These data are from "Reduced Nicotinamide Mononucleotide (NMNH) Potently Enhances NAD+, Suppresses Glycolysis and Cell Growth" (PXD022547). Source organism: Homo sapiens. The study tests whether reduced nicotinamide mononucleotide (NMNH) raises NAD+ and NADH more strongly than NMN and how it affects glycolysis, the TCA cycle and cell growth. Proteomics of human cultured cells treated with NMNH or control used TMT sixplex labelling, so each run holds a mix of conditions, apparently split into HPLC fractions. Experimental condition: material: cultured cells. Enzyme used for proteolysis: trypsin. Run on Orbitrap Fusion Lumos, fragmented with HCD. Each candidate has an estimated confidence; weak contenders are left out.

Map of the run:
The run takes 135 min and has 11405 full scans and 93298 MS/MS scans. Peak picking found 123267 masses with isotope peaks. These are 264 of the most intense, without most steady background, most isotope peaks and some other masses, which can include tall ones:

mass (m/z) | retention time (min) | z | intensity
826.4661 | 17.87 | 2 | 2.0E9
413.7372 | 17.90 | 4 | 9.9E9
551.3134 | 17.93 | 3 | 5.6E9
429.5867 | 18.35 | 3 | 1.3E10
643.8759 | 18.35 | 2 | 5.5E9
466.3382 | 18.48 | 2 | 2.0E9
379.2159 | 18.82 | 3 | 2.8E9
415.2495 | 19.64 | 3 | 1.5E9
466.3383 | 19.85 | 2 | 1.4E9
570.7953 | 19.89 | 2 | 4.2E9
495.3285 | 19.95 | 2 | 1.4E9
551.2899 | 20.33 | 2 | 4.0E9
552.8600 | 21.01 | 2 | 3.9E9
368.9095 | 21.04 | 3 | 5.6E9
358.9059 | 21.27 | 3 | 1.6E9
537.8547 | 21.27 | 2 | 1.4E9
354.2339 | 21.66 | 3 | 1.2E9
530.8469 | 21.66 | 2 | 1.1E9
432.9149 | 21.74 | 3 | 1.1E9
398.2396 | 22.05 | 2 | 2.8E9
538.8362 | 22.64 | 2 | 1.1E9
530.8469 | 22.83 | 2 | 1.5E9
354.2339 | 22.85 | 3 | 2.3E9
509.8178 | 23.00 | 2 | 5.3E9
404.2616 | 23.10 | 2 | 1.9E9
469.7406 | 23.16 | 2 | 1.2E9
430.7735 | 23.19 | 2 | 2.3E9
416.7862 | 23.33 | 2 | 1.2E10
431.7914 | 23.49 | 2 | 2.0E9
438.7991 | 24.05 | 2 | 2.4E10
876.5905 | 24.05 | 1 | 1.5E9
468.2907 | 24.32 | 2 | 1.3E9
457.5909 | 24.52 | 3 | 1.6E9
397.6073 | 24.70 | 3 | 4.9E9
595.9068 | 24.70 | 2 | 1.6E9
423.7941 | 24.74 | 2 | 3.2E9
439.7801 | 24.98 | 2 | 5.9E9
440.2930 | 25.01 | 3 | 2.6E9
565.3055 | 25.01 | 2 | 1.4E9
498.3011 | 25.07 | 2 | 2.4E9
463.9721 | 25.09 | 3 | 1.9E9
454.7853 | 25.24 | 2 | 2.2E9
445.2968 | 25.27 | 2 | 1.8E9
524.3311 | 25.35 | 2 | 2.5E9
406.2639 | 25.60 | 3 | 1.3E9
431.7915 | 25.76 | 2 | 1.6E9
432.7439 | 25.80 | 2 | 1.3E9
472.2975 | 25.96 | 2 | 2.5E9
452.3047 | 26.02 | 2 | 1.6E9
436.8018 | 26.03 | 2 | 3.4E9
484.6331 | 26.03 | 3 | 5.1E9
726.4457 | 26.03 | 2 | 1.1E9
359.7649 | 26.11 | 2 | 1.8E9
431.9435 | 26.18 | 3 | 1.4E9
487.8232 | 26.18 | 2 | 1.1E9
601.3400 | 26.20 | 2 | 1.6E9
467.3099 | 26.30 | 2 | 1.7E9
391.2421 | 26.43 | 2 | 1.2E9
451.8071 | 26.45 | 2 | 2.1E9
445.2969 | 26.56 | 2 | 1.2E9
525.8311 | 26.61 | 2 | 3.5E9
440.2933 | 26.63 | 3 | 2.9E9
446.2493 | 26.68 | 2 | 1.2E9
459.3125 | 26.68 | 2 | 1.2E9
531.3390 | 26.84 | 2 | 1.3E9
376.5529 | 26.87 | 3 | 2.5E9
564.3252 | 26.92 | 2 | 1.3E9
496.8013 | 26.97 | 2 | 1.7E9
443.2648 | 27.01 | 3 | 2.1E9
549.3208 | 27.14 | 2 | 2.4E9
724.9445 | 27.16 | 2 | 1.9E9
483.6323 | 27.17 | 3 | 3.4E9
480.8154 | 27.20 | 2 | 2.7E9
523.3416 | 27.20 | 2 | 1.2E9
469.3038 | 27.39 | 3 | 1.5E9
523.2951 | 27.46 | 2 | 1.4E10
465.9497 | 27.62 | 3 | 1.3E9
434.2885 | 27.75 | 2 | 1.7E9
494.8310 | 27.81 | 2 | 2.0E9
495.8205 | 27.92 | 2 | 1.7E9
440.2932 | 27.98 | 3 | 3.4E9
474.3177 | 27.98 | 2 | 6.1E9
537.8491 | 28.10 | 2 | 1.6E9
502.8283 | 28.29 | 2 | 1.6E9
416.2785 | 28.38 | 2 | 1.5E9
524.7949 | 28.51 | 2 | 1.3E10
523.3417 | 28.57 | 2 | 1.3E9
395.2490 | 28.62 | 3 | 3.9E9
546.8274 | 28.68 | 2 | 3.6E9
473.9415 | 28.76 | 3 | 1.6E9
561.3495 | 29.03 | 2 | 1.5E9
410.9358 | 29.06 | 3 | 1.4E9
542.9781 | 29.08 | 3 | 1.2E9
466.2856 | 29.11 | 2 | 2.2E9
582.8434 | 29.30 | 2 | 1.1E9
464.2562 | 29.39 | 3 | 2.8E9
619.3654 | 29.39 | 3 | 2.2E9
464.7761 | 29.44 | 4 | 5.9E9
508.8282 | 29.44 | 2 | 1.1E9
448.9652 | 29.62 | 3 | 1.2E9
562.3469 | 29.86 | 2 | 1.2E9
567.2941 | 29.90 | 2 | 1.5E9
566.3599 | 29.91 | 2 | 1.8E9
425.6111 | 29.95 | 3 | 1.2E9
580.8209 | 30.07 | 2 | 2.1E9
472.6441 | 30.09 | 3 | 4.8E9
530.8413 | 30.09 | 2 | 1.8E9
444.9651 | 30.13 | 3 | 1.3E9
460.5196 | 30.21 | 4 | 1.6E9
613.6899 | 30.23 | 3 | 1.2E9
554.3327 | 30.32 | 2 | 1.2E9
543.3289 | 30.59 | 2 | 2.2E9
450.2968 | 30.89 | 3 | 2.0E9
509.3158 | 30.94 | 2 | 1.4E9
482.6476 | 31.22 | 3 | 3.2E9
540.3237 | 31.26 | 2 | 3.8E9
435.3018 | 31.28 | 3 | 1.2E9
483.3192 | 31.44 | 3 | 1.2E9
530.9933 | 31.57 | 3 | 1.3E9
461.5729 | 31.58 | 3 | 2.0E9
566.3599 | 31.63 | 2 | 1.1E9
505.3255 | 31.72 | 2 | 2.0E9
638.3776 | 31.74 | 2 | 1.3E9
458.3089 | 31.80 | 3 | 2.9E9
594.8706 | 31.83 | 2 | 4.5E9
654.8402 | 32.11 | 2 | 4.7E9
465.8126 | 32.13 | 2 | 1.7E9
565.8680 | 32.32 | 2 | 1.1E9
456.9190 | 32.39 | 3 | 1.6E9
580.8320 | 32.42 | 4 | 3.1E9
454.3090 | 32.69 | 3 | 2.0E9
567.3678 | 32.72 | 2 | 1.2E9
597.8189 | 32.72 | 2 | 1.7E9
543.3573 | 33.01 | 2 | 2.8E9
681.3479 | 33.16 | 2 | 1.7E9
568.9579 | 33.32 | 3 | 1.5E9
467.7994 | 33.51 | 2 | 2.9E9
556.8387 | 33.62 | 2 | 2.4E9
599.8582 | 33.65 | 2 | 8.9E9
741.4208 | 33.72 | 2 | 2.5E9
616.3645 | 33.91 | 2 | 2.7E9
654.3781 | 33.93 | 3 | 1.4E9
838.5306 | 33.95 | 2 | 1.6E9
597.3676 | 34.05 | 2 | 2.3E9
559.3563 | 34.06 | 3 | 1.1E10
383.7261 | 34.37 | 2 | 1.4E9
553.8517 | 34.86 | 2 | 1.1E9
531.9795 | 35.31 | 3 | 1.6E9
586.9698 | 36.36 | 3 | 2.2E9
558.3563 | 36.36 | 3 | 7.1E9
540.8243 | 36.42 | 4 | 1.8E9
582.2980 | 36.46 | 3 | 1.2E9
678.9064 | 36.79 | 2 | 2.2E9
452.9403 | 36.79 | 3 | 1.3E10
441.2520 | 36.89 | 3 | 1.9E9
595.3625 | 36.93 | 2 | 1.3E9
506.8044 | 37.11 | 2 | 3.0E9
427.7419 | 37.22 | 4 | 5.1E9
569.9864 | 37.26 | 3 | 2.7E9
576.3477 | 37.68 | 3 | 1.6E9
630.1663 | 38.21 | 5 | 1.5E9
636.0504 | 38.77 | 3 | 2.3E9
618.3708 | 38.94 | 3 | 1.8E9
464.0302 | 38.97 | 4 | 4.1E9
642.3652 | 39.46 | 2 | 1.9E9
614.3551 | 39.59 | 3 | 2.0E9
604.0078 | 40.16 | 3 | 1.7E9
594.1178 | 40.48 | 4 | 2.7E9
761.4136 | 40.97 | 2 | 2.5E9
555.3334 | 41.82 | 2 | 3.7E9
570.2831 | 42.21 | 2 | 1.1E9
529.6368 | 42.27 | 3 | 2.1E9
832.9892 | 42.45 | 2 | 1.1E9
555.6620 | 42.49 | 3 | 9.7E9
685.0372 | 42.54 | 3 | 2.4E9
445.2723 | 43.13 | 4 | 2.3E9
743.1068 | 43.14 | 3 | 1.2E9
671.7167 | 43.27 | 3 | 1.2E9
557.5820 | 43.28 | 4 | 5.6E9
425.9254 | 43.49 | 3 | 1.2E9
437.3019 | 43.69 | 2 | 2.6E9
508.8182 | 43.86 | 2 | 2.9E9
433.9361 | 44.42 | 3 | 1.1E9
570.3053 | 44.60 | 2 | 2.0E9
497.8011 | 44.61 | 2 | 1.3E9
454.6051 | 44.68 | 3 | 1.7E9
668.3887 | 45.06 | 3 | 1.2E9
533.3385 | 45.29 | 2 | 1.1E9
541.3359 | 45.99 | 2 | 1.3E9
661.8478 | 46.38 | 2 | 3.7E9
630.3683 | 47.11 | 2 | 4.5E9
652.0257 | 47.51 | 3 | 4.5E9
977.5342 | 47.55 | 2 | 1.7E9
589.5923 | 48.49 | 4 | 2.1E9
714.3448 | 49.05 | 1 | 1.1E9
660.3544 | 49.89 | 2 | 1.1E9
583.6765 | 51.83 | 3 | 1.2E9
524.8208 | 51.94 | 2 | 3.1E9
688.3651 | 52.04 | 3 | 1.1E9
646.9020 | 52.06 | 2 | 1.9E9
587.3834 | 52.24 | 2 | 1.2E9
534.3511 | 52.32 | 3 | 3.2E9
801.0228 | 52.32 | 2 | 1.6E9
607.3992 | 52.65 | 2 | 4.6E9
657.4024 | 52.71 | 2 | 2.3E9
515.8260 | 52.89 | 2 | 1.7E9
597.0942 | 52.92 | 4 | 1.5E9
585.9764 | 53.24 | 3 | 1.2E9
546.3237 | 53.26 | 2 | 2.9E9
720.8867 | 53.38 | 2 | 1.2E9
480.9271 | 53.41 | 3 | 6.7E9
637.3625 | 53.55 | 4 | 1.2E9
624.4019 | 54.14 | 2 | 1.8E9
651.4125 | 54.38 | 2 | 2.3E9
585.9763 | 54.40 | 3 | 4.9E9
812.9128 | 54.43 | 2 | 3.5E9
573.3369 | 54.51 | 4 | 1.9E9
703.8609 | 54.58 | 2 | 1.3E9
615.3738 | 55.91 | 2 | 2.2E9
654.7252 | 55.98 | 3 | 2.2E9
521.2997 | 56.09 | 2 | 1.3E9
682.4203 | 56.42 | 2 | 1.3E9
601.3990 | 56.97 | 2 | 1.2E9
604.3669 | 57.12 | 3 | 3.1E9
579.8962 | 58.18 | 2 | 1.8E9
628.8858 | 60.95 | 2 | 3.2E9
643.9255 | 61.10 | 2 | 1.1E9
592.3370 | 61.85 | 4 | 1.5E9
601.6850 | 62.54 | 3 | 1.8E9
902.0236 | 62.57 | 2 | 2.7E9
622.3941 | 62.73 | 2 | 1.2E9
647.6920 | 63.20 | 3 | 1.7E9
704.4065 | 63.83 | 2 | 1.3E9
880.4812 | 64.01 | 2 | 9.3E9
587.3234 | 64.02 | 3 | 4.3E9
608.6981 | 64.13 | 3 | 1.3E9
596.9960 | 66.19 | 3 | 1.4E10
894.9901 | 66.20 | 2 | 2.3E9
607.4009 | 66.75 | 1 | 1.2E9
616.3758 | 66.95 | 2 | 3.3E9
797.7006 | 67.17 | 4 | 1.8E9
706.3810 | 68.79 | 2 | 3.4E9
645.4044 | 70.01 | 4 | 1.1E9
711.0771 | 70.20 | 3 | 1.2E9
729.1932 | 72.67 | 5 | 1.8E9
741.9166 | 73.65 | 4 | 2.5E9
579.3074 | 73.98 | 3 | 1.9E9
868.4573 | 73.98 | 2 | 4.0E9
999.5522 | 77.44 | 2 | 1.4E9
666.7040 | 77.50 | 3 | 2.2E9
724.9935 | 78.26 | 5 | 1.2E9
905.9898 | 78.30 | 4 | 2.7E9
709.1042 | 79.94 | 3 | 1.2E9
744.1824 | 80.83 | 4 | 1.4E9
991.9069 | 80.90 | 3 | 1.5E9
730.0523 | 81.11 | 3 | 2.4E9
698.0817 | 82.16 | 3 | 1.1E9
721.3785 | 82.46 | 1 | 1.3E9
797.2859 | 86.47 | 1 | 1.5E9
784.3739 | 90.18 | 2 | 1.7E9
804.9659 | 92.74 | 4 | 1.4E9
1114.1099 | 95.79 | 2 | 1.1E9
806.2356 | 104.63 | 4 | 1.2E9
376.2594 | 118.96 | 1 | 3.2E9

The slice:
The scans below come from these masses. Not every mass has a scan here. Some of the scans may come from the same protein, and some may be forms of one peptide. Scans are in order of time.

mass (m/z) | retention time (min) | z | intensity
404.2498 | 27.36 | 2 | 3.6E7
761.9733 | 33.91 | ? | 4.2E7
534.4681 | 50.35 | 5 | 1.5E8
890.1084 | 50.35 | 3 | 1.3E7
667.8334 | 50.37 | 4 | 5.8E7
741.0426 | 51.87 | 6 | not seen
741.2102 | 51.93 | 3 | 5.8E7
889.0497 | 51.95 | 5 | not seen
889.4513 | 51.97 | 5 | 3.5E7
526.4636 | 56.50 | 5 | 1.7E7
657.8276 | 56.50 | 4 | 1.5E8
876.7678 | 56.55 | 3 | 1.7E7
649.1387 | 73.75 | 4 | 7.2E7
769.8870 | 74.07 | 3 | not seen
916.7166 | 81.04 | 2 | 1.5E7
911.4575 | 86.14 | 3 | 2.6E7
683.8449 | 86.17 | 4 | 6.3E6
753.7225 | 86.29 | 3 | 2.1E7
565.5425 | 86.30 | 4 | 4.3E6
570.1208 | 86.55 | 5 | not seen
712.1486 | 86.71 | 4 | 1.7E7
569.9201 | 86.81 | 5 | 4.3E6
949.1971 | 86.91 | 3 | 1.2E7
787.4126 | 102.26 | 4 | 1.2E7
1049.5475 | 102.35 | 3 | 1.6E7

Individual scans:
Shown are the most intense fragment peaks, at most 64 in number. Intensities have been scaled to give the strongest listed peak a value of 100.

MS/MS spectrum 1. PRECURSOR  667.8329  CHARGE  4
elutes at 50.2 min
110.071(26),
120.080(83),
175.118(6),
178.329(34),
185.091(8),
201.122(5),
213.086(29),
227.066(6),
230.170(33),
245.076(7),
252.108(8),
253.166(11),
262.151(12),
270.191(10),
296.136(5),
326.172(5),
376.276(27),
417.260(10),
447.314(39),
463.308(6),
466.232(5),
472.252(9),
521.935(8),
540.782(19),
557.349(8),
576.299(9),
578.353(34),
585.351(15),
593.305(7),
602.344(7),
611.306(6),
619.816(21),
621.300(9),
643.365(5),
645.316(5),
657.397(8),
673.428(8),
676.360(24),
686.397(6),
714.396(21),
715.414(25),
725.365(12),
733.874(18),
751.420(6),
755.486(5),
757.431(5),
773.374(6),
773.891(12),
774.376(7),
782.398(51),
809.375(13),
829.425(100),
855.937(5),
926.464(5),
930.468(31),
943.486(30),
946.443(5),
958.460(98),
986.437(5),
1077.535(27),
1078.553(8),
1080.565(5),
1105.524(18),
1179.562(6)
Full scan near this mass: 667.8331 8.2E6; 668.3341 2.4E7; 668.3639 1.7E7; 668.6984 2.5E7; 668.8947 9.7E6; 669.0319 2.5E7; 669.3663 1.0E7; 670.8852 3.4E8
Best hit: LRFPAEDEFPDLSAHNNHMAK[TMT6plex]
How sure: 99%
Ions assigned:
376.276  y1
447.314  y2
578.353  y3
715.414  y4
943.486  y6
472.252  y6++
1080.565  y7
540.782  y7++
576.299  y8++
619.816  y9++
676.360  y10++
733.874  y11++
782.398  y12++
521.935  y12+++
855.937  y13++
270.191  b2
417.260  b3
585.351  b5
714.396  b6
829.425  b7
958.460  b8
1105.524  b9
926.464  y6-NH3
611.306  y9-NH3++
725.365  y11-NH3++
773.891  y12-NH3++
253.166  b2-NH3
686.397  a6
930.468  a8
1077.535  a9
185.091  int(PD-CO)
201.122  int(LS)
213.086  int(PD)
227.066  int(ED-H2O)
245.076  int(ED)
252.108  int(HN)
296.136  int(SAH)
326.172  int(PDL)
621.300  int(PDLSAH)
110.071  H immonium
120.080  F immonium
230.170  intact tag

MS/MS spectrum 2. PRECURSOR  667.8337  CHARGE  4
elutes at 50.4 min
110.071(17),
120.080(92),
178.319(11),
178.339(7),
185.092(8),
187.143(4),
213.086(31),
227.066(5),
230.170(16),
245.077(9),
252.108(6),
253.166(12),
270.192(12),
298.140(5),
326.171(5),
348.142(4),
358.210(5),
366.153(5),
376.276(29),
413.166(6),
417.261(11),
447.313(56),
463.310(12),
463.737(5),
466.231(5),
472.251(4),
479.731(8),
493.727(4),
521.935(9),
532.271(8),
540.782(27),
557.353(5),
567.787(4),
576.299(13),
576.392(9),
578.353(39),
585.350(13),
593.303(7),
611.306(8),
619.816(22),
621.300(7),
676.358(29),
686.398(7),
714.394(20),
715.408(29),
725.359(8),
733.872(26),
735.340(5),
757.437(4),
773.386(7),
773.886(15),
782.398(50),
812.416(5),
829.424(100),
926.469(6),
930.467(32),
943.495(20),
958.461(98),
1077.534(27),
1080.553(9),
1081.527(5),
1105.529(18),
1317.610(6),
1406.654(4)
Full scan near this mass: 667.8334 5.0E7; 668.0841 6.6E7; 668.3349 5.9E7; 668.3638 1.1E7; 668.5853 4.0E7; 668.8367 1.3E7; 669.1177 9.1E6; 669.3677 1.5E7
Same precursor as scan 1 and at about the same time. The peaks in common include scan 1's y7, y7++, y8++, y9++, y10++, y11++, y12++ and y12+++.
Best hit: LRFPAEDEFPDLSAHNNHMAK[TMT6plex]
How sure: 99%
Ions assigned:
376.276  y1
447.313  y2
578.353  y3
715.408  y4
358.210  y4++
943.495  y6
472.251  y6++
1080.553  y7
540.782  y7++
576.299  y8++
619.816  y9++
676.358  y10++
733.872  y11++
782.398  y12++
521.935  y12+++
270.192  b2
417.261  b3
585.350  b5
714.394  b6
829.424  b7
958.461  b8
479.731  b8++
1105.529  b9
1317.610  b11
926.469  y6-NH3
463.737  y6-NH3++
532.271  y7-NH3++
567.787  y8-NH3++
611.306  y9-NH3++
725.359  y11-NH3++
773.386  y12-H2O++
773.886  y12-NH3++
253.166  b2-NH3
557.353  a5
686.398  a6
930.467  a8
1077.534  a9
185.092  int(PD-CO)
213.086  int(PD)
227.066  int(ED-H2O)
245.077  int(ED)
252.108  int(HN)
298.140  int(PAE)
326.171  int(PDL)
366.153  int(HNN)
413.166  int(PAED)
621.300  int(PDLSAH)
110.071  H immonium
120.080  F immonium
230.170  intact tag

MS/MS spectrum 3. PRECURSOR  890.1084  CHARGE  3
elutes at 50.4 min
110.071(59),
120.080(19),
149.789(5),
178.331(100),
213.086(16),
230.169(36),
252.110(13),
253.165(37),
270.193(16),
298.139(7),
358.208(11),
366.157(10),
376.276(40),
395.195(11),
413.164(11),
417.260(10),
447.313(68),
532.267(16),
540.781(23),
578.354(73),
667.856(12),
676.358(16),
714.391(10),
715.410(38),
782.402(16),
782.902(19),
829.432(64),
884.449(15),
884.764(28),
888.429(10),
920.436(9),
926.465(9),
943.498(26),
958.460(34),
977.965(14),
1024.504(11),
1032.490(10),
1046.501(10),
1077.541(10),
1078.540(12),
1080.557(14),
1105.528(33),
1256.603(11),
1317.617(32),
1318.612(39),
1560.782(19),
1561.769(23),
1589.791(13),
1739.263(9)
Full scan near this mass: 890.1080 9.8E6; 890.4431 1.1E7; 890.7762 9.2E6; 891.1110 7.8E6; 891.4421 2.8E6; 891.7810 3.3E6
Same neutral mass as scan 1, in a different charge state and at about the same time. Shared peaks include that scan's y2, y3, y4, y6, y7, y7++, y10++ and y12++.
Best hit: LRFPAEDEFPDLSAHNNHMAK[TMT6plex]
How sure: 99%
Ions assigned:
376.276  y1
447.313  y2
578.354  y3
715.410  y4
358.208  y4++
943.498  y6
1080.557  y7
540.781  y7++
676.358  y10++
782.402  y12++
977.965  y15++
270.193  b2
417.260  b3
714.391  b6
958.460  b8
1105.528  b9
1317.617  b11
920.436  b16++
926.465  y6-NH3
532.267  y7-NH3++
253.165  b2-NH3
1077.541  a9
213.086  int(PD)
252.110  int(HN)
298.139  int(PAE)
413.164  int(PAED)
110.071  H immonium
120.080  F immonium
230.169  intact tag
782.902  y12++ M+1
1078.540  a9 M+1
1318.612  b11 M+1

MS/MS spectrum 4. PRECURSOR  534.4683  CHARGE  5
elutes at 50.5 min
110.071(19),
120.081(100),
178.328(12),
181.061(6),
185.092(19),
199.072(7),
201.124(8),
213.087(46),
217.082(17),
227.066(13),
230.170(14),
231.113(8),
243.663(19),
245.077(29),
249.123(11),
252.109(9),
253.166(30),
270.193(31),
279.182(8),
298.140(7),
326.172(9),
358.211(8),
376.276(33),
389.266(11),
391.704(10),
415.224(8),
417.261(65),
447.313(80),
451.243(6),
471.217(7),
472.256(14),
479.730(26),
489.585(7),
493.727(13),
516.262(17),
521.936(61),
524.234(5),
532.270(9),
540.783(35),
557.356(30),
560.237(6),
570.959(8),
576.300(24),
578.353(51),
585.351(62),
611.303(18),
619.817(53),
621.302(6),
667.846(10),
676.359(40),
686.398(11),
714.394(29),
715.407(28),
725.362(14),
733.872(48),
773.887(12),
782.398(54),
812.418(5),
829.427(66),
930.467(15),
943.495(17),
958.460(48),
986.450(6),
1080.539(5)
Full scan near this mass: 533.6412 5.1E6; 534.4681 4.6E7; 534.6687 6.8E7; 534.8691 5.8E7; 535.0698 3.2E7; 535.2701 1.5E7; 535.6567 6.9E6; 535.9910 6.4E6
The same neutral mass as scan 2, in a different charge state and at about the same time. Shared peaks include that scan's y6++, y7++, y8++, y9++, y10++, y11++, y12++ and y12+++.
Best hit: LRFPAEDEFPDLSAHNNHMAK[TMT6plex]
How sure: 99%
Ions assigned:
376.276  y1
447.313  y2
578.353  y3
715.407  y4
358.211  y4++
943.495  y6
472.256  y6++
540.783  y7++
576.300  y8++
619.817  y9++
676.359  y10++
451.243  y10+++
733.872  y11++
489.585  y11+++
782.398  y12++
521.936  y12+++
570.959  y13+++
270.193  b2
417.261  b3
585.351  b5
714.394  b6
829.427  b7
958.460  b8
532.270  y7-NH3++
611.303  y9-NH3++
667.846  y10-NH3++
725.362  y11-NH3++
773.887  y12-NH3++
253.166  b2-NH3
471.217  b8-NH3++
389.266  a3
557.356  a5
686.398  a6
930.467  a8
185.092  int(PD-CO)
201.124  int(LS)
213.087  int(PD)
217.082  int(ED-CO)
227.066  int(ED-H2O)
245.077  int(ED)
252.109  int(HN)
298.140  int(PAE)
326.172  int(PDL)
621.302  int(PDLSAH)
110.071  H immonium
120.081  F immonium
230.170  intact tag

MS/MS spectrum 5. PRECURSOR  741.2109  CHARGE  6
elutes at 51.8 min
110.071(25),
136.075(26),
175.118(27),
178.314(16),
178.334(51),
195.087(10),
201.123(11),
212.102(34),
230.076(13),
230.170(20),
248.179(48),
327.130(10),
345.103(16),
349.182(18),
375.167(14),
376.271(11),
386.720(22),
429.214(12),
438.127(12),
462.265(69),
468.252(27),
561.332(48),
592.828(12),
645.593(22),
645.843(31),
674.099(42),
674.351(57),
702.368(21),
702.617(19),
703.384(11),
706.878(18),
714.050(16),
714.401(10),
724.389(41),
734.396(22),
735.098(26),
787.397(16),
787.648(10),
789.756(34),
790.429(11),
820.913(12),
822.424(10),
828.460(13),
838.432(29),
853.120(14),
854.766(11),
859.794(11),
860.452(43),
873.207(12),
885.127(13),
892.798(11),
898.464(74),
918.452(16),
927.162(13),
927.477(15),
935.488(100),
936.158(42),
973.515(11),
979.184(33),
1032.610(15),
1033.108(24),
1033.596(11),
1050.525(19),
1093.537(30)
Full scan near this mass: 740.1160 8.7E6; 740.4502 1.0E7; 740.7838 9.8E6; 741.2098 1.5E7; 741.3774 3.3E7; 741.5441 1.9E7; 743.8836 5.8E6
Best hit: [TMT6plex]-HGGYK[TMT6plex]PSDEHK[TMT6plex]TDLNPDNLQGGDDLDPNYVLSSR at M+1
How sure: 90%
Ions assigned:
175.118  y1
349.182  y3
462.265  y4
561.332  y5
724.389  y6
838.432  y7
935.488  y8
468.252  y8++
1050.525  y9
714.050  b13+++
789.756  b15+++
860.452  b17+++
898.464  b18+++
936.158  b19+++
1093.537  b24+++
918.452  y8-NH3
201.123  int(LS)
212.102  int(NP)
230.076  int(DN)
327.130  int(NPD)
345.103  int(GGDD)
375.167  int(PNY)
674.351  int(PNYVLS)
110.071  H immonium
136.075  Y immonium
230.170  intact tag

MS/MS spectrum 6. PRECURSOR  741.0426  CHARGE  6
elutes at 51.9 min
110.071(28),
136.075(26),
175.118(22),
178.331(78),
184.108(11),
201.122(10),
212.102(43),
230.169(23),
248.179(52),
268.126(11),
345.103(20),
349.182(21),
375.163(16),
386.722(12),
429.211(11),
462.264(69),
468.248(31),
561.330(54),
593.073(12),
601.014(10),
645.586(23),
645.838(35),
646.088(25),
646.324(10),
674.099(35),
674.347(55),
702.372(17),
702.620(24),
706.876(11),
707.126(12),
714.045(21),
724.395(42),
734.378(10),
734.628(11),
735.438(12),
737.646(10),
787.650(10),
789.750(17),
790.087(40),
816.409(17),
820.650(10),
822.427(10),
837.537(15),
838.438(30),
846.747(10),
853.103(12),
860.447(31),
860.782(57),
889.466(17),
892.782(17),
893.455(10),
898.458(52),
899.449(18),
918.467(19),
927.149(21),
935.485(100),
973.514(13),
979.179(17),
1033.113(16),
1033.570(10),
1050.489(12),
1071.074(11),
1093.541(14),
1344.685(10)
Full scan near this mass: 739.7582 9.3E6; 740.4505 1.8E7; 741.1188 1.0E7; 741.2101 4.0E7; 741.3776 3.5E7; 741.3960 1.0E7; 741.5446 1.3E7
Best hit: [TMT6plex]-HGGYK[TMT6plex]PSDEHK[TMT6plex]TDLNPDNLQGGDDLDPNYVLSSR
How sure: 90%
Ions assigned:
175.118  y1
349.182  y3
462.264  y4
561.330  y5
724.395  y6
838.438  y7
935.485  y8
468.248  y8++
714.045  b13+++
789.750  b15+++
860.447  b17+++
898.458  b18+++
1093.541  b24+++
918.467  y8-NH3
345.103  int(GGDD)
375.163  int(PNY)
674.347  int(PNYVLS)
110.071  H immonium
136.075  Y immonium
230.169  intact tag
790.087  b15+++ M+1
860.782  b17+++ M+1

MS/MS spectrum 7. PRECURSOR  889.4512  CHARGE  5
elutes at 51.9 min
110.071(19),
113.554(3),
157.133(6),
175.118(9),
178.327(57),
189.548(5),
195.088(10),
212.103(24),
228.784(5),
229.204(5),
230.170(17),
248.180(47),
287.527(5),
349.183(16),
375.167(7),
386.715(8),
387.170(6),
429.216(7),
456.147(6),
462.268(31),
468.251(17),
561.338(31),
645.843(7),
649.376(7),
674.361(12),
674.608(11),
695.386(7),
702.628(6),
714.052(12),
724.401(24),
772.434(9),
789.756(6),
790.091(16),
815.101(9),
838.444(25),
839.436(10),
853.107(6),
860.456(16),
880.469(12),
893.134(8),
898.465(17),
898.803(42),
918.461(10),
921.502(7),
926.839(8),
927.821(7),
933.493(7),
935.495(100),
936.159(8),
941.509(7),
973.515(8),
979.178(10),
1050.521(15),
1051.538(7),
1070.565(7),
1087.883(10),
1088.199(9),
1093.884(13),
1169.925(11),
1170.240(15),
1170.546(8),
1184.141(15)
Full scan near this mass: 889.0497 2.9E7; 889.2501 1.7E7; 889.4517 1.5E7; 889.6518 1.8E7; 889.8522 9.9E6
Best hit: [TMT6plex]-HGGYK[TMT6plex]PSDEHK[TMT6plex]TDLNPDNLQGGDDLDPNYVLSSR at M+2
How sure: 90%
Ions assigned:
175.118  y1
349.183  y3
462.268  y4
561.338  y5
724.401  y6
838.444  y7
935.495  y8
468.251  y8++
1050.521  y9
1070.565  b13++
714.052  b13+++
1184.141  b15++
789.756  b15+++
860.456  b17+++
898.465  b18+++
936.159  b19+++
918.461  y8-NH3
212.103  int(NP)
375.167  int(PNY)
110.071  H immonium
230.170  intact tag
790.091  b15+++ M+1
898.803  b18+++ M+1

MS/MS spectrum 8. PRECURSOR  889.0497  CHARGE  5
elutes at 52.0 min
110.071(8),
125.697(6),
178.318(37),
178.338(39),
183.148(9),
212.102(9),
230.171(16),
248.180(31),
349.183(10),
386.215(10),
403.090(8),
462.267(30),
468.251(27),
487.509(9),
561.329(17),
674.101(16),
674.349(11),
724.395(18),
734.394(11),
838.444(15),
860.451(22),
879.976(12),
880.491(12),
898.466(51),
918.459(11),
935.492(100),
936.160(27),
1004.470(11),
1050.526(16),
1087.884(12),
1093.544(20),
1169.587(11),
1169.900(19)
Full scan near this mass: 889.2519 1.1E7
Same neutral mass as scan 6, in a different charge state and at about the same time. The peaks in common include scan 6's b24+++, y3, y4, y5, y6, y7, y8 and y8++.
Best hit: [TMT6plex]-HGGYK[TMT6plex]PSDEHK[TMT6plex]TDLNPDNLQGGDDLDPNYVLSSR
How sure: 90%
Ions assigned:
349.183  y3
462.267  y4
561.329  y5
724.395  y6
838.444  y7
935.492  y8
468.251  y8++
1050.526  y9
860.451  b17+++
898.466  b18+++
936.160  b19+++
1093.544  b24+++
1169.587  b26+++
918.459  y8-NH3
212.102  int(NP)
674.349  int(PNYVLS)
110.071  H immonium
230.171  intact tag

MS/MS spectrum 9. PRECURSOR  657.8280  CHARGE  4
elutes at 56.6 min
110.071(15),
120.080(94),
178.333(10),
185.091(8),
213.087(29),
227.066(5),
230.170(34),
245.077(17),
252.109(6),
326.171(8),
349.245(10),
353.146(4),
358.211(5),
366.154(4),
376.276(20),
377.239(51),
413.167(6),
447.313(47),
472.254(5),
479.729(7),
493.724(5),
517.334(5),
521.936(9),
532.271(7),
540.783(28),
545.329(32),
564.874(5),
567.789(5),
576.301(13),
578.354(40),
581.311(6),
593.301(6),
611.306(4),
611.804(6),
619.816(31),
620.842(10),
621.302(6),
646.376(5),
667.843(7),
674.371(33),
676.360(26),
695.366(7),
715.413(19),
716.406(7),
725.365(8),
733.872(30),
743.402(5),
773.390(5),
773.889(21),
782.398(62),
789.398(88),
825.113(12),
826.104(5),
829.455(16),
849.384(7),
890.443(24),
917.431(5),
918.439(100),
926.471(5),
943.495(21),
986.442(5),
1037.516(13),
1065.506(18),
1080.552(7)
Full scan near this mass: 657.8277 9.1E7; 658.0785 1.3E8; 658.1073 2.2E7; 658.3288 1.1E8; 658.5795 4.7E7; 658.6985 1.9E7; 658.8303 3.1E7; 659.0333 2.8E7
Compared with scan 1, the neutral mass is about 40.02 Da lighter. Shared peaks include that scan's y7, y7++, y8++, y9++, y10++, y11++, y12++ and y12+++. Moved by the same mass: that scan's b3 to 377.239 (b1 here), b5 to 545.329 (b3 here), b6 to 674.371 (b4 here), b7 to 789.398 (b5 here), b8 to 918.439 (b6 here).
Best hit: [TMT6plex]-FPAEDEFPDLSAHNNHMAK[TMT6plex]
How sure: 99%
Ions assigned:
376.276  y1
447.313  y2
578.354  y3
715.413  y4
358.211  y4++
829.455  y5
943.495  y6
472.254  y6++
1080.552  y7
540.783  y7++
576.301  y8++
619.816  y9++
676.360  y10++
733.872  y11++
782.398  y12++
521.936  y12+++
377.239  b1
545.329  b3
674.371  b4
789.398  b5
918.439  b6
1065.506  b7
926.471  y6-NH3
532.271  y7-NH3++
567.789  y8-NH3++
611.306  y9-NH3++
667.843  y10-NH3++
725.365  y11-NH3++
773.390  y12-H2O++
773.889  y12-NH3++
349.245  a1
517.334  a3
646.376  a4
890.443  a6
1037.516  a7
185.091  int(PD-CO)
213.087  int(PD)
227.066  int(ED-H2O)
245.077  int(ED)
252.109  int(HN)
326.171  int(PDL)
366.154  int(HNN)
413.167  int(PAED)
621.302  int(PDLSAH)
110.071  H immonium
120.080  F immonium
230.170  intact tag
611.804  y9-NH3++ M+1

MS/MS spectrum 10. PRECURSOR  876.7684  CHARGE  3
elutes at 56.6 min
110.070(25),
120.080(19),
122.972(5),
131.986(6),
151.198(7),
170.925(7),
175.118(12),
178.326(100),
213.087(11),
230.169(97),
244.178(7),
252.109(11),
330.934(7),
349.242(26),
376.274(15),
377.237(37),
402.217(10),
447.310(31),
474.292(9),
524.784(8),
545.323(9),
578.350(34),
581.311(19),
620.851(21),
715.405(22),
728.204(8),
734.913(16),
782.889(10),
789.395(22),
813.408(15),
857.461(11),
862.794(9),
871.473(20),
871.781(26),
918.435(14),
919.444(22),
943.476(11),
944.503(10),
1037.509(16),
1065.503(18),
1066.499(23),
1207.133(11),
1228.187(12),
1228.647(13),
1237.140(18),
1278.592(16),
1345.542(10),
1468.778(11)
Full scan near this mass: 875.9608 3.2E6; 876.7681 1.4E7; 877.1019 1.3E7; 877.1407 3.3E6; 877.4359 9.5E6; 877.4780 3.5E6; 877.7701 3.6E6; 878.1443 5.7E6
Same neutral mass as scan 9, at another charge and at about the same time. Recurring here: that scan's b3, b5, b6, b7, y1, y2, y3 and y4.
Best hit: [TMT6plex]-FPAEDEFPDLSAHNNHMAK[TMT6plex]
How sure: 99%
Ions assigned:
376.274  y1
447.310  y2
578.350  y3
715.405  y4
377.237  b1
474.292  b2
545.323  b3
789.395  b5
918.435  b6
1065.503  b7
349.242  a1
1037.509  a7
110.070  H immonium
120.080  F immonium
230.169  intact tag
1066.499  b7 M+1

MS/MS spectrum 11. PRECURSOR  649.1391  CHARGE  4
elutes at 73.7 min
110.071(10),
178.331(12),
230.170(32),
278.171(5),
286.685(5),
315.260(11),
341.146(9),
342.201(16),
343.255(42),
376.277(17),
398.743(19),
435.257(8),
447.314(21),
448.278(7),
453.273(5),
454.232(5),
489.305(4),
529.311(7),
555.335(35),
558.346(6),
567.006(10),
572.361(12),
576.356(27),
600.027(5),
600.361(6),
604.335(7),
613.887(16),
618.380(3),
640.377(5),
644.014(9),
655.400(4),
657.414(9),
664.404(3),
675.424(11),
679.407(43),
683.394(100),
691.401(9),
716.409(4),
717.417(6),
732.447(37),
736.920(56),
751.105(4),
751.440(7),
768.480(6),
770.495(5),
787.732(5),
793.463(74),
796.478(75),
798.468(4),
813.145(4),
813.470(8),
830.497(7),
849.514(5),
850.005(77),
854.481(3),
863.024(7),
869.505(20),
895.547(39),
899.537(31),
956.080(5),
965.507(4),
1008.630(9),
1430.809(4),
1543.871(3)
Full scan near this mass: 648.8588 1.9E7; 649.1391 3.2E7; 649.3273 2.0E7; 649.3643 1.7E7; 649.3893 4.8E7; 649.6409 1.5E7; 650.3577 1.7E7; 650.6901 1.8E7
Best hit: [TMT6plex]-IPDQLVILDMK[TMT6plex]HGVEAK[TMT6plex]
How sure: 99%
Ions assigned:
376.277  y1
447.314  y2
576.356  y3
675.424  y4
732.447  y5
869.505  y6
435.257  y6++
613.887  y7++
679.407  y8++
453.273  y8+++
736.920  y9++
793.463  y10++
529.311  y10+++
850.005  y11++
567.006  y11+++
899.537  y12++
600.027  y12+++
956.080  y13++
751.105  y16+++
343.255  b1
555.335  b3
683.394  b4
796.478  b5
895.547  b6
1008.630  b7
863.024  b11++
640.377  b13+++
716.409  b15+++
558.346  y3-H2O
657.414  y4-H2O
315.260  a1
655.400  a4
768.480  a5
341.146  int(PDQ)
342.201  int(ILD)
454.232  int(PDQL)
489.305  int(MK[TMT6plex])
604.335  int(DMK[TMT6plex])
717.417  int(LDMK[TMT6plex])
110.071  H immonium
230.170  intact tag
600.361  y12+++ M+1
751.440  y16+++ M+1

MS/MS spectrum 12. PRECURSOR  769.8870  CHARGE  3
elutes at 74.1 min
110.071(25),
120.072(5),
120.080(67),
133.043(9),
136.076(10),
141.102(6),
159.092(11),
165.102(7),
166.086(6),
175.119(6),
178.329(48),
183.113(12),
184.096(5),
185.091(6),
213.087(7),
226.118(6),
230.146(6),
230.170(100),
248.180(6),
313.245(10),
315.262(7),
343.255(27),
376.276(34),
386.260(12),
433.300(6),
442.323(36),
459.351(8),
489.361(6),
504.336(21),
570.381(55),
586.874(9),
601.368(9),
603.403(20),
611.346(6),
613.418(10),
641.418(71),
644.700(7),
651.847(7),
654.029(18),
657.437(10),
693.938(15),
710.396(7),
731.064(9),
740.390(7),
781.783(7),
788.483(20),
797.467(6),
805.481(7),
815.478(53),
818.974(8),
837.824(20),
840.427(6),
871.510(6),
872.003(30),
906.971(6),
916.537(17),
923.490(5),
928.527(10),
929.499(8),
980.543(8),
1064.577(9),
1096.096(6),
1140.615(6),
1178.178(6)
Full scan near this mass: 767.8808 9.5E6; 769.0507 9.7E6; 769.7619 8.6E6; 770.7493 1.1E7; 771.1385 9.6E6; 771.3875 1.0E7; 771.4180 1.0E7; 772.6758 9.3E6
Best hit: unidentified

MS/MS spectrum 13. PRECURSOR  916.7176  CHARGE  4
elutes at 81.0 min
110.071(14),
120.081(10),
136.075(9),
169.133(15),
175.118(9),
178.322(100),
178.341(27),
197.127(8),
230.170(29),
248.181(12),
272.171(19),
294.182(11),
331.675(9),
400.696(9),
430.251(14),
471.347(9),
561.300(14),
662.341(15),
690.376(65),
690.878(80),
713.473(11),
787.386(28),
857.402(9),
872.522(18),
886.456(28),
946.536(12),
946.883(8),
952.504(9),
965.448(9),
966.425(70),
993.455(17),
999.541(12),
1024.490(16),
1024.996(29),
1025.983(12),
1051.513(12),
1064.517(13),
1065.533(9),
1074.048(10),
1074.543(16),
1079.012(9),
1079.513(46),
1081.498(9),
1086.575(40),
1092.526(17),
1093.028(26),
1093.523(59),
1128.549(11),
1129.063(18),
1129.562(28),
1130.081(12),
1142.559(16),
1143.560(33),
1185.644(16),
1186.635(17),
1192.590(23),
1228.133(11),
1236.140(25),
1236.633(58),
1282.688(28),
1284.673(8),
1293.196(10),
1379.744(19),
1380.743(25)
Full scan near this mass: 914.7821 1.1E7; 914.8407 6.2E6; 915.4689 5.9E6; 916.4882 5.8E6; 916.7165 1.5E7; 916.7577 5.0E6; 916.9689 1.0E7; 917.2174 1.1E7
Best hit: [TMT6plex]-AEMTC[Carbamidomethyl]SGILPIDQMRDHVPPVSLVC[Carbamidomethyl]QNIPR at M+1
How sure: 99%
Ions assigned:
175.118  y1
272.171  y2
787.386  y6
886.456  y7
999.541  y8
1086.575  y9
1185.644  y10
1282.688  y11
1379.744  y12
690.376  y12++
1236.140  y21++
430.251  b2
561.300  b3
662.341  b4
966.425  b7
1079.513  b8
1192.590  b9
1024.490  b16++
1093.028  b17++
1142.559  b18++
1093.523  b27+++
1051.513  a8
169.133  int(VP-CO)
197.127  int(VP)
294.182  int(VPP)
110.071  H immonium
230.170  intact tag
690.878  y12++ M+1
1024.996  b16++ M+1
1236.633  y21++ M+1
1380.743  y12 M+1

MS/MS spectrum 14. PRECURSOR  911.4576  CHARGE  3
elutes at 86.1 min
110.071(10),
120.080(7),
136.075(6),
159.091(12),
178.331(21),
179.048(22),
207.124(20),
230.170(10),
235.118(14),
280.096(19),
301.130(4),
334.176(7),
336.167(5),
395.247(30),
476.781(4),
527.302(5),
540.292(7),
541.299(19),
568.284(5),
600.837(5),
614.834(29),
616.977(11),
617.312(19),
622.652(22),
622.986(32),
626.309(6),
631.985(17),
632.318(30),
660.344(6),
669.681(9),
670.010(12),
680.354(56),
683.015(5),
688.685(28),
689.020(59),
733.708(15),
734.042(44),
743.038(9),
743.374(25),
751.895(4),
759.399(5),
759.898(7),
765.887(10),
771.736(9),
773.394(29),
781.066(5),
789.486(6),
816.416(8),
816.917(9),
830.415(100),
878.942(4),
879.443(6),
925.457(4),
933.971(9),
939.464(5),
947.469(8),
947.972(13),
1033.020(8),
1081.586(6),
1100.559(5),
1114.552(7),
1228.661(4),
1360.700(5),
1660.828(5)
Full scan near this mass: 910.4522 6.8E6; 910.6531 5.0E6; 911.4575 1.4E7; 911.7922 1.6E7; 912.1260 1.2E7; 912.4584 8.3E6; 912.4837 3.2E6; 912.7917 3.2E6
Best hit: [TMT6plex]-SK[TMT6plex]DYEFMWNPHLGYILTC[Carbamidomethyl]
How sure: 99%
Ions assigned:
179.048  y1
280.096  y2
789.486  b3
395.247  b3++
476.781  b4++
1081.586  b5
541.299  b5++
1228.661  b6
614.834  b6++
680.354  b7++
773.394  b8++
830.415  b9++
878.942  b10++
947.469  b11++
334.176  int(LGY)
568.284  int(PHLGY)
110.071  H immonium
120.080  F immonium
136.075  Y immonium
159.091  W immonium
230.170  intact tag
879.443  b10++ M+1
947.972  b11++ M+1

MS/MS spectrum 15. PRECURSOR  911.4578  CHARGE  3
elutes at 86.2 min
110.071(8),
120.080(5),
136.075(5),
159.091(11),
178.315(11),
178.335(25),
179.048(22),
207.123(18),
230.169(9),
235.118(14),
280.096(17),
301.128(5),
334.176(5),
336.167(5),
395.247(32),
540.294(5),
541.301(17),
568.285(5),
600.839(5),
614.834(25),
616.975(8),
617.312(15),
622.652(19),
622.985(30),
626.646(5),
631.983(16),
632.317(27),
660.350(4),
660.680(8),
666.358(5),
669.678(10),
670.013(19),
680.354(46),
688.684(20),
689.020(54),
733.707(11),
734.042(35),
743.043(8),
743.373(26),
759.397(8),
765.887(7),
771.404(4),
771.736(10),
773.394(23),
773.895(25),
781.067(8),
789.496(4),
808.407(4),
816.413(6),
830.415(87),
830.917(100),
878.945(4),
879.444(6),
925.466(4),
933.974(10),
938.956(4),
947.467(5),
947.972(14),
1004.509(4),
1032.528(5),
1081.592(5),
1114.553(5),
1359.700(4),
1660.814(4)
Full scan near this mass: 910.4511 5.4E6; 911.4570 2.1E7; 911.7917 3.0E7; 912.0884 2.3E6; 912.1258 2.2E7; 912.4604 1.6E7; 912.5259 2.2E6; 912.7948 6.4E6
The same precursor as scan 14 and at about the same time. Shared peaks include scan 14's b6++, b7++, b8++, b9++, b10++, b11++, y1 and y2.
Best hit: [TMT6plex]-SK[TMT6plex]DYEFMWNPHLGYILTC[Carbamidomethyl]
How sure: 99%
Ions assigned:
179.048  y1
280.096  y2
395.247  b3++
1081.592  b5
541.301  b5++
614.834  b6++
1359.700  b7
680.354  b7++
773.394  b8++
830.415  b9++
878.945  b10++
947.467  b11++
1032.528  b13++
938.956  b11-NH3++
334.176  int(LGY)
568.285  int(PHLGY)
110.071  H immonium
120.080  F immonium
136.075  Y immonium
159.091  W immonium
230.169  intact tag
773.895  b8++ M+1
830.917  b9++ M+1
879.444  b10++ M+1

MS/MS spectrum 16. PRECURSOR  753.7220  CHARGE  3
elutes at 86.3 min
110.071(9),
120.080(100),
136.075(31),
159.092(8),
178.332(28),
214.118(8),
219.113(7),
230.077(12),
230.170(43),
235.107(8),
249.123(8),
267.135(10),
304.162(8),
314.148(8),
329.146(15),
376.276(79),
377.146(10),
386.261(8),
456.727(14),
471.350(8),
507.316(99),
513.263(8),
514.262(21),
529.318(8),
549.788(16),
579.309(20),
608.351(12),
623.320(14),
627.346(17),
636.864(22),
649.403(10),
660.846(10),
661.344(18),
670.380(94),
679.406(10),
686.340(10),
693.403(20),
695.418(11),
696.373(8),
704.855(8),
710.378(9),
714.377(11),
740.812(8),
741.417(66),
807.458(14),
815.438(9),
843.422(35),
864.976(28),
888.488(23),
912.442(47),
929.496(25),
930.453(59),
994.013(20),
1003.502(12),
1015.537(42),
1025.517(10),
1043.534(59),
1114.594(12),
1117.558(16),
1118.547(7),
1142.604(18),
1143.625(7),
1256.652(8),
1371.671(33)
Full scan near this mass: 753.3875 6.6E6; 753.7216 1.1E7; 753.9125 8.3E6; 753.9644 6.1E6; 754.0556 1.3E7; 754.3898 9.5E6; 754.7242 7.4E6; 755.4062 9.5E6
Best hit: RLEDLSESIVNDFAYMK[TMT6plex]
How sure: 99%
Ions assigned:
376.276  y1
507.316  y2
670.380  y3
741.417  y4
888.488  y5
1003.502  y6
1117.558  y7
514.262  b4
627.346  b5
714.377  b6
843.422  b7
930.453  b8
1043.534  b9
1142.604  b10
1256.652  b11
1371.671  b12
686.340  b12++
249.123  b4-NH3++
696.373  b6-H2O
912.442  b8-H2O
456.727  b8-H2O++
1025.517  b9-H2O
513.263  b9-H2O++
1015.537  a9
214.118  int(VN)
219.113  int(FA)
230.077  int(ND)
235.107  int(AY)
329.146  int(VND)
377.146  int(NDF)
120.080  F immonium
136.075  Y immonium
230.170  intact tag

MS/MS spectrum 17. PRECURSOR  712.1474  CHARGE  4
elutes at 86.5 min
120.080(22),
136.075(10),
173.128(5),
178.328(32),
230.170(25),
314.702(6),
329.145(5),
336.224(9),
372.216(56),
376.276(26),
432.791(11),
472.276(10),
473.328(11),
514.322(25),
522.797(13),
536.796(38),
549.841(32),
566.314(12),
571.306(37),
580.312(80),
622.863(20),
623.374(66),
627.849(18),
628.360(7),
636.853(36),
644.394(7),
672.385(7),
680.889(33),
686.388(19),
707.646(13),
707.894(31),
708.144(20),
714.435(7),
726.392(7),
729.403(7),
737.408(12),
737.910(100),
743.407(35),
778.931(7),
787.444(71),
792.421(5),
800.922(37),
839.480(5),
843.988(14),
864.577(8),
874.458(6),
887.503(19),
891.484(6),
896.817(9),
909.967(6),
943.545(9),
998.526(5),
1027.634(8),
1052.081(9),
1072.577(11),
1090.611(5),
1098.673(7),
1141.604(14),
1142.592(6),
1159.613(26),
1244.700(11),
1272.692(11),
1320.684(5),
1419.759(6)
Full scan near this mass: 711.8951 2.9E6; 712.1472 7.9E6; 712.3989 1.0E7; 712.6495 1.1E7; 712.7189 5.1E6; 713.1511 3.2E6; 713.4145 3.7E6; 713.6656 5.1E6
Best hit: [TMT6plex]-RLEDLSESIVNDFAYMK[TMT6plex]K[TMT6plex]
How sure: 99%
Ions assigned:
376.276  y1
864.577  y3
432.791  y3++
1027.634  y4
514.322  y4++
1098.673  y5
549.841  y5++
623.374  y6++
680.889  y7++
737.910  y8++
787.444  y9++
843.988  y10++
887.503  y11++
1052.081  y14++
314.702  b3++
372.216  b4++
943.545  b6
472.276  b6++
1072.577  b7
536.796  b7++
1159.613  b8
580.312  b8++
1272.692  b9
636.853  b9++
686.388  b10++
743.407  b11++
800.922  b12++
874.458  b13++
909.967  b14++
729.403  y8-NH3++
778.931  y9-NH3++
726.392  b4-NH3
839.480  b5-NH3
1141.604  b8-H2O
1142.592  b8-NH3
571.306  b8-H2O++
627.849  b9-H2O++
1244.700  a9
707.646  parent-H2O++++
707.894  parent-NH3++++
329.145  int(VND)
120.080  F immonium
136.075  Y immonium
230.170  intact tag
708.144  parent-NH3++++ M+1

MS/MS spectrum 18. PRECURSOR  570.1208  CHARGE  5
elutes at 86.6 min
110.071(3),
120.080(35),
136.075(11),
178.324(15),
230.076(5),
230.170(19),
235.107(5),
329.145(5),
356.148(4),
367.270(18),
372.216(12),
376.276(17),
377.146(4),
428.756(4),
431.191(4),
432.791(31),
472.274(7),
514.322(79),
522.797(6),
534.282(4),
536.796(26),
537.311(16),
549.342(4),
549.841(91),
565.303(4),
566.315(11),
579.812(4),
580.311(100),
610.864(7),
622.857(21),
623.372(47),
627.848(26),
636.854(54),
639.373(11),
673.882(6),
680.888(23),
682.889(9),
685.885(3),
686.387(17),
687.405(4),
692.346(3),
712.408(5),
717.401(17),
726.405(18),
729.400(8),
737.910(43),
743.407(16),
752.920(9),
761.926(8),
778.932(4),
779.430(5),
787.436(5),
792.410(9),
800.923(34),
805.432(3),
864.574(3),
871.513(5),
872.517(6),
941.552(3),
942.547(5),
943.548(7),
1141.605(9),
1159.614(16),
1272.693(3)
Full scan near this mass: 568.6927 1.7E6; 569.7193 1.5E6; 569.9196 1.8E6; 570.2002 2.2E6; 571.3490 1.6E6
Best hit: [TMT6plex]-RLEDLSESIVNDFAYMK[TMT6plex]K[TMT6plex] at M+1
How sure: 99%
Ions assigned:
376.276  y1
367.270  y2++
864.574  y3
432.791  y3++
514.322  y4++
549.841  y5++
623.372  y6++
680.888  y7++
737.910  y8++
787.436  y9++
372.216  b4++
428.756  b5++
943.548  b6
472.274  b6++
536.796  b7++
1159.614  b8
580.311  b8++
1272.693  b9
636.854  b9++
686.387  b10++
743.407  b11++
800.923  b12++
729.400  y8-NH3++
778.932  y9-NH3++
726.405  b4-NH3
1141.605  b8-H2O
627.848  b9-H2O++
792.410  b12-NH3++
566.315  parent-H2O^5
230.076  int(ND)
235.107  int(AY)
329.145  int(VND)
377.146  int(NDF)
120.080  F immonium
136.075  Y immonium
230.170  intact tag
779.430  y9-NH3++ M+1

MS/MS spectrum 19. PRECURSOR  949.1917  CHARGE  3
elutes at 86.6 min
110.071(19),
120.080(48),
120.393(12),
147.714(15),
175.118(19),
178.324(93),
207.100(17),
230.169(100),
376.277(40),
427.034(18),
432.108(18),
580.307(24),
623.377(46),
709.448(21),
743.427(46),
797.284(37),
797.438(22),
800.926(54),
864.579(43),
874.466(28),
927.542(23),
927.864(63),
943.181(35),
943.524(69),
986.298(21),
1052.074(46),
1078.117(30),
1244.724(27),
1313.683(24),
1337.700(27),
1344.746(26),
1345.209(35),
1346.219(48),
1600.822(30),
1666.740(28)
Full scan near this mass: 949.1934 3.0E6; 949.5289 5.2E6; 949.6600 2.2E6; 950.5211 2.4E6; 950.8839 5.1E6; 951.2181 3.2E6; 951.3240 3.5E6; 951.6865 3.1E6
The same neutral mass as scan 17, at another charge and at about the same time. Recurring here: that scan's b6, b8++, b12++, b13++, y1, y3, y6++ and y14++.
Best hit: [TMT6plex]-RLEDLSESIVNDFAYMK[TMT6plex]K[TMT6plex]
How sure: 90%
Ions assigned:
376.277  y1
864.579  y3
623.377  y6++
1052.074  y14++
743.427  b4
943.524  b6
580.307  b8++
1600.822  b12
800.926  b12++
874.466  b13++
943.181  parent-H2O+++
120.080  F immonium
230.169  intact tag

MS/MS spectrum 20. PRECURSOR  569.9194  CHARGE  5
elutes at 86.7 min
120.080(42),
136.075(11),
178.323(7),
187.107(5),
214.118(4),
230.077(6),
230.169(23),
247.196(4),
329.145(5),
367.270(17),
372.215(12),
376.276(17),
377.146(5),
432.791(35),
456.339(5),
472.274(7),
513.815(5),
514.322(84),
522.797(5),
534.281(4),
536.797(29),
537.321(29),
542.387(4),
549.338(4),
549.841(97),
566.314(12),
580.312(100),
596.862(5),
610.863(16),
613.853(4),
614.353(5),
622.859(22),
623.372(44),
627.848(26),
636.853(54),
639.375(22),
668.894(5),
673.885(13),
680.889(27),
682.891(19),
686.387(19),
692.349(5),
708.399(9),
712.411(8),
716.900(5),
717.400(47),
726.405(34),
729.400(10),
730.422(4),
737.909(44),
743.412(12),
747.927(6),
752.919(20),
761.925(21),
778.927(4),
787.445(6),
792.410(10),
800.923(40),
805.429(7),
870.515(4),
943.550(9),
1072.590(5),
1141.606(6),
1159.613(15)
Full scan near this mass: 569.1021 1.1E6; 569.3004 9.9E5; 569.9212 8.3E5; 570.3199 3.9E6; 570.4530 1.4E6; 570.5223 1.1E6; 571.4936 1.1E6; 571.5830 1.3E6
Same neutral mass as scan 17, in a different charge state and at about the same time. The peaks in common include scan 17's y1, y3++, y4++, y5++, y6++, y7++, y8++ and y9++.
Best hit: [TMT6plex]-RLEDLSESIVNDFAYMK[TMT6plex]K[TMT6plex]
How sure: 99%
Ions assigned:
376.276  y1
367.270  y2++
432.791  y3++
514.322  y4++
549.841  y5++
623.372  y6++
680.889  y7++
737.909  y8++
787.445  y9++
372.215  b4++
943.550  b6
472.274  b6++
1072.590  b7
536.797  b7++
1159.613  b8
580.312  b8++
636.853  b9++
686.387  b10++
800.923  b12++
729.400  y8-NH3++
778.927  y9-NH3++
726.405  b4-NH3
1141.606  b8-H2O
627.848  b9-H2O++
792.410  b12-NH3++
566.314  parent-H2O^5
214.118  int(VN)
230.077  int(ND)
329.145  int(VND)
377.146  int(NDF)
120.080  F immonium
136.075  Y immonium
230.169  intact tag

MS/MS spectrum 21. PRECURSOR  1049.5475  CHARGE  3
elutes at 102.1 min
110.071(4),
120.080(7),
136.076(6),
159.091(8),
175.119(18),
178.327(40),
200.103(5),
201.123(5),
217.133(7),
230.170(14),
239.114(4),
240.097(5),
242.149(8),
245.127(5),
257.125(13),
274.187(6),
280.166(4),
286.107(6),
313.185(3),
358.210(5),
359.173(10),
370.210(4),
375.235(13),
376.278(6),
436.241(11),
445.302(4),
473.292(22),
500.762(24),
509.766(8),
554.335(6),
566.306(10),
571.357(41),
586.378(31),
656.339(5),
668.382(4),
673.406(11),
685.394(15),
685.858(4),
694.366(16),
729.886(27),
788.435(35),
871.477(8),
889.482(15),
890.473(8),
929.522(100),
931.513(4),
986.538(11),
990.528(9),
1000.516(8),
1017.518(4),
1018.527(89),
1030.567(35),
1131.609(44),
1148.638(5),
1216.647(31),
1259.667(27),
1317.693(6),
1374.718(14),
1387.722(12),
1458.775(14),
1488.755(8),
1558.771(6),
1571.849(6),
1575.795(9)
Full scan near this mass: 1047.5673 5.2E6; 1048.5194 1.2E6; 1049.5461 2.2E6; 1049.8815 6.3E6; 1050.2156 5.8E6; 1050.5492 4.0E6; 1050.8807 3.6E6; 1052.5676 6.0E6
Best hit: [TMT6plex]-SGVISDTELQQALSNGTWTPFNPVTVR
How sure: 99%
Ions assigned:
175.119  y1
274.187  y2
375.235  y3
571.357  y5
685.394  y6
929.522  y8
1030.567  y9
1216.647  y10
1317.693  y11
1374.718  y12
1488.755  y13
1575.795  y14
473.292  b3
586.378  b4
673.406  b5
788.435  b6
889.482  b7
1018.527  b8
1131.609  b9
1259.667  b10
1387.722  b11
1458.775  b12
1571.849  b13
358.210  y3-NH3
554.335  y5-NH3
1558.771  y14-NH3
871.477  b7-H2O
1000.516  b8-H2O
445.302  a3
990.528  a8
200.103  int(QA)
201.123  int(IS)
217.133  int(PF-CO)
242.149  int(LQ)
245.127  int(PF)
257.125  int(QQ)
313.185  int(QAL)
359.173  int(PFN)
370.210  int(LQQ)
656.339  int(PFNPVT)
120.080  F immonium
159.091  W immonium
230.170  intact tag

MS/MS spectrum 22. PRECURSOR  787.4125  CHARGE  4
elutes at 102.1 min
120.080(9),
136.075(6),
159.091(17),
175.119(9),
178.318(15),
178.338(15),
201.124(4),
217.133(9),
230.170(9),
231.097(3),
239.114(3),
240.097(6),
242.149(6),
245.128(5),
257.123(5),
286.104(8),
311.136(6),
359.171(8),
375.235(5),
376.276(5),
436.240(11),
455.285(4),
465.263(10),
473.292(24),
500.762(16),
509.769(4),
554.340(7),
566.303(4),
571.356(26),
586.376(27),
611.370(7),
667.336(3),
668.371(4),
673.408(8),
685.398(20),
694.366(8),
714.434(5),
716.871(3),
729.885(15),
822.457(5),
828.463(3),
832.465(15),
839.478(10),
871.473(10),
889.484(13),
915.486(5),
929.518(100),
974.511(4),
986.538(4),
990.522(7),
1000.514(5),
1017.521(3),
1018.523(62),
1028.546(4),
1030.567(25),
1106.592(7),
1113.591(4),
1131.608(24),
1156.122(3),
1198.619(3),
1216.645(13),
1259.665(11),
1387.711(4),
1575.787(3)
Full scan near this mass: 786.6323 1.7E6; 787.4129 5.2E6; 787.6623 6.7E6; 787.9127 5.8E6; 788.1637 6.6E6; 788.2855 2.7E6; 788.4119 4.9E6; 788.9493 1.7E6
Same neutral mass as scan 21, in a different charge state and at about the same time. Recurring here: that scan's y1, y3, y5, y6, y8, y9, y10 and y14.
Best hit: [TMT6plex]-SGVISDTELQQALSNGTWTPFNPVTVR
How sure: 99%
Ions assigned:
175.119  y1
375.235  y3
571.356  y5
685.398  y6
832.465  y7
929.518  y8
465.263  y8++
1030.567  y9
1216.645  y10
1575.787  y14
473.292  b3
586.376  b4
673.408  b5
889.484  b7
1018.523  b8
1131.608  b9
1259.665  b10
668.371  y6-NH3
455.285  b3-H2O
871.473  b7-H2O
1000.514  b8-H2O
1113.591  b9-H2O
990.522  a8
201.124  int(IS)
217.133  int(PF-CO)
231.097  int(TE)
242.149  int(LQ)
245.128  int(PF)
257.123  int(QQ)
359.171  int(PFN)
120.080  F immonium
159.091  W immonium
230.170  intact tag

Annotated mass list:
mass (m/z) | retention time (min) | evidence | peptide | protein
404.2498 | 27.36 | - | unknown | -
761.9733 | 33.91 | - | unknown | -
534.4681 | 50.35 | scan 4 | LRFPAEDEFPDLSAHNNHMAK[TMT6plex] | CKB
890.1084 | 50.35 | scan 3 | LRFPAEDEFPDLSAHNNHMAK[TMT6plex] | CKB
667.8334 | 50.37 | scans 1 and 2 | LRFPAEDEFPDLSAHNNHMAK[TMT6plex] | CKB
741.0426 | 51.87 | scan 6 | [TMT6plex]-HGGYK[TMT6plex]PSDEHK[TMT6plex]TDLNPDNLQGGDDLDPNYVLSSR | CKB
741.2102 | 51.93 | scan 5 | [TMT6plex]-HGGYK[TMT6plex]PSDEHK[TMT6plex]TDLNPDNLQGGDDLDPNYVLSSR at M+1 | CKB
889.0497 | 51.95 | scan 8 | [TMT6plex]-HGGYK[TMT6plex]PSDEHK[TMT6plex]TDLNPDNLQGGDDLDPNYVLSSR | CKB
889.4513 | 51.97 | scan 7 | [TMT6plex]-HGGYK[TMT6plex]PSDEHK[TMT6plex]TDLNPDNLQGGDDLDPNYVLSSR at M+2 | CKB
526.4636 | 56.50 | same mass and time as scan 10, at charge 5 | [TMT6plex]-FPAEDEFPDLSAHNNHMAK[TMT6plex] | CKB
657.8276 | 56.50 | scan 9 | [TMT6plex]-FPAEDEFPDLSAHNNHMAK[TMT6plex] | CKB
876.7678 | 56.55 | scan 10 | [TMT6plex]-FPAEDEFPDLSAHNNHMAK[TMT6plex] | CKB
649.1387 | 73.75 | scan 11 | [TMT6plex]-IPDQLVILDMK[TMT6plex]HGVEAK[TMT6plex] | TMED10
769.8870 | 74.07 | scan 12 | unknown | -
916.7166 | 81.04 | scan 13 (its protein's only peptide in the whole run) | [TMT6plex]-AEMTC[Carbamidomethyl]SGILPIDQMRDHVPPVSLVC[Carbamidomethyl]QNIPR at M+1 | LSG1 (rests on one peptide)
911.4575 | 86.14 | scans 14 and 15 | [TMT6plex]-SK[TMT6plex]DYEFMWNPHLGYILTC[Carbamidomethyl] | CKB
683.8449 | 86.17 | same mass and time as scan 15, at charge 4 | [TMT6plex]-SK[TMT6plex]DYEFMWNPHLGYILTC[Carbamidomethyl] | CKB
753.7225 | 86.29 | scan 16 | RLEDLSESIVNDFAYMK[TMT6plex] | TMED10
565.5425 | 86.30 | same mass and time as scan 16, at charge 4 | RLEDLSESIVNDFAYMK[TMT6plex] | TMED10
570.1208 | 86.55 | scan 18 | [TMT6plex]-RLEDLSESIVNDFAYMK[TMT6plex]K[TMT6plex] at M+1 | TMED10
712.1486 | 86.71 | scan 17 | [TMT6plex]-RLEDLSESIVNDFAYMK[TMT6plex]K[TMT6plex] | TMED10
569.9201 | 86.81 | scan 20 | [TMT6plex]-RLEDLSESIVNDFAYMK[TMT6plex]K[TMT6plex] | TMED10
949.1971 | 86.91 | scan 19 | [TMT6plex]-RLEDLSESIVNDFAYMK[TMT6plex]K[TMT6plex] | TMED10
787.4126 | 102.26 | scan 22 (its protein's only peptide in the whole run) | [TMT6plex]-SGVISDTELQQALSNGTWTPFNPVTVR | PDCD6 (rests on one peptide)
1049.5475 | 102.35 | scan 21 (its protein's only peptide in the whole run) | [TMT6plex]-SGVISDTELQQALSNGTWTPFNPVTVR | PDCD6 (rests on one peptide)

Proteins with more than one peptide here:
- Scans 1, 2, 3, 4, 5, 6, 7, 8, 9, 10, 14 and 15: 4 peptides of Creatine kinase B-type (CKB, P12277). These scans cover residues 12-32, 97-130 and 266-283 of its 381 residues.
- Scans 11, 16, 17, 18, 19 and 20: 3 peptides of Transmembrane emp24 domain-containing protein 10 (TMED10, P49755). These scans cover residues 117-133 and 153-170 of its 219 residues.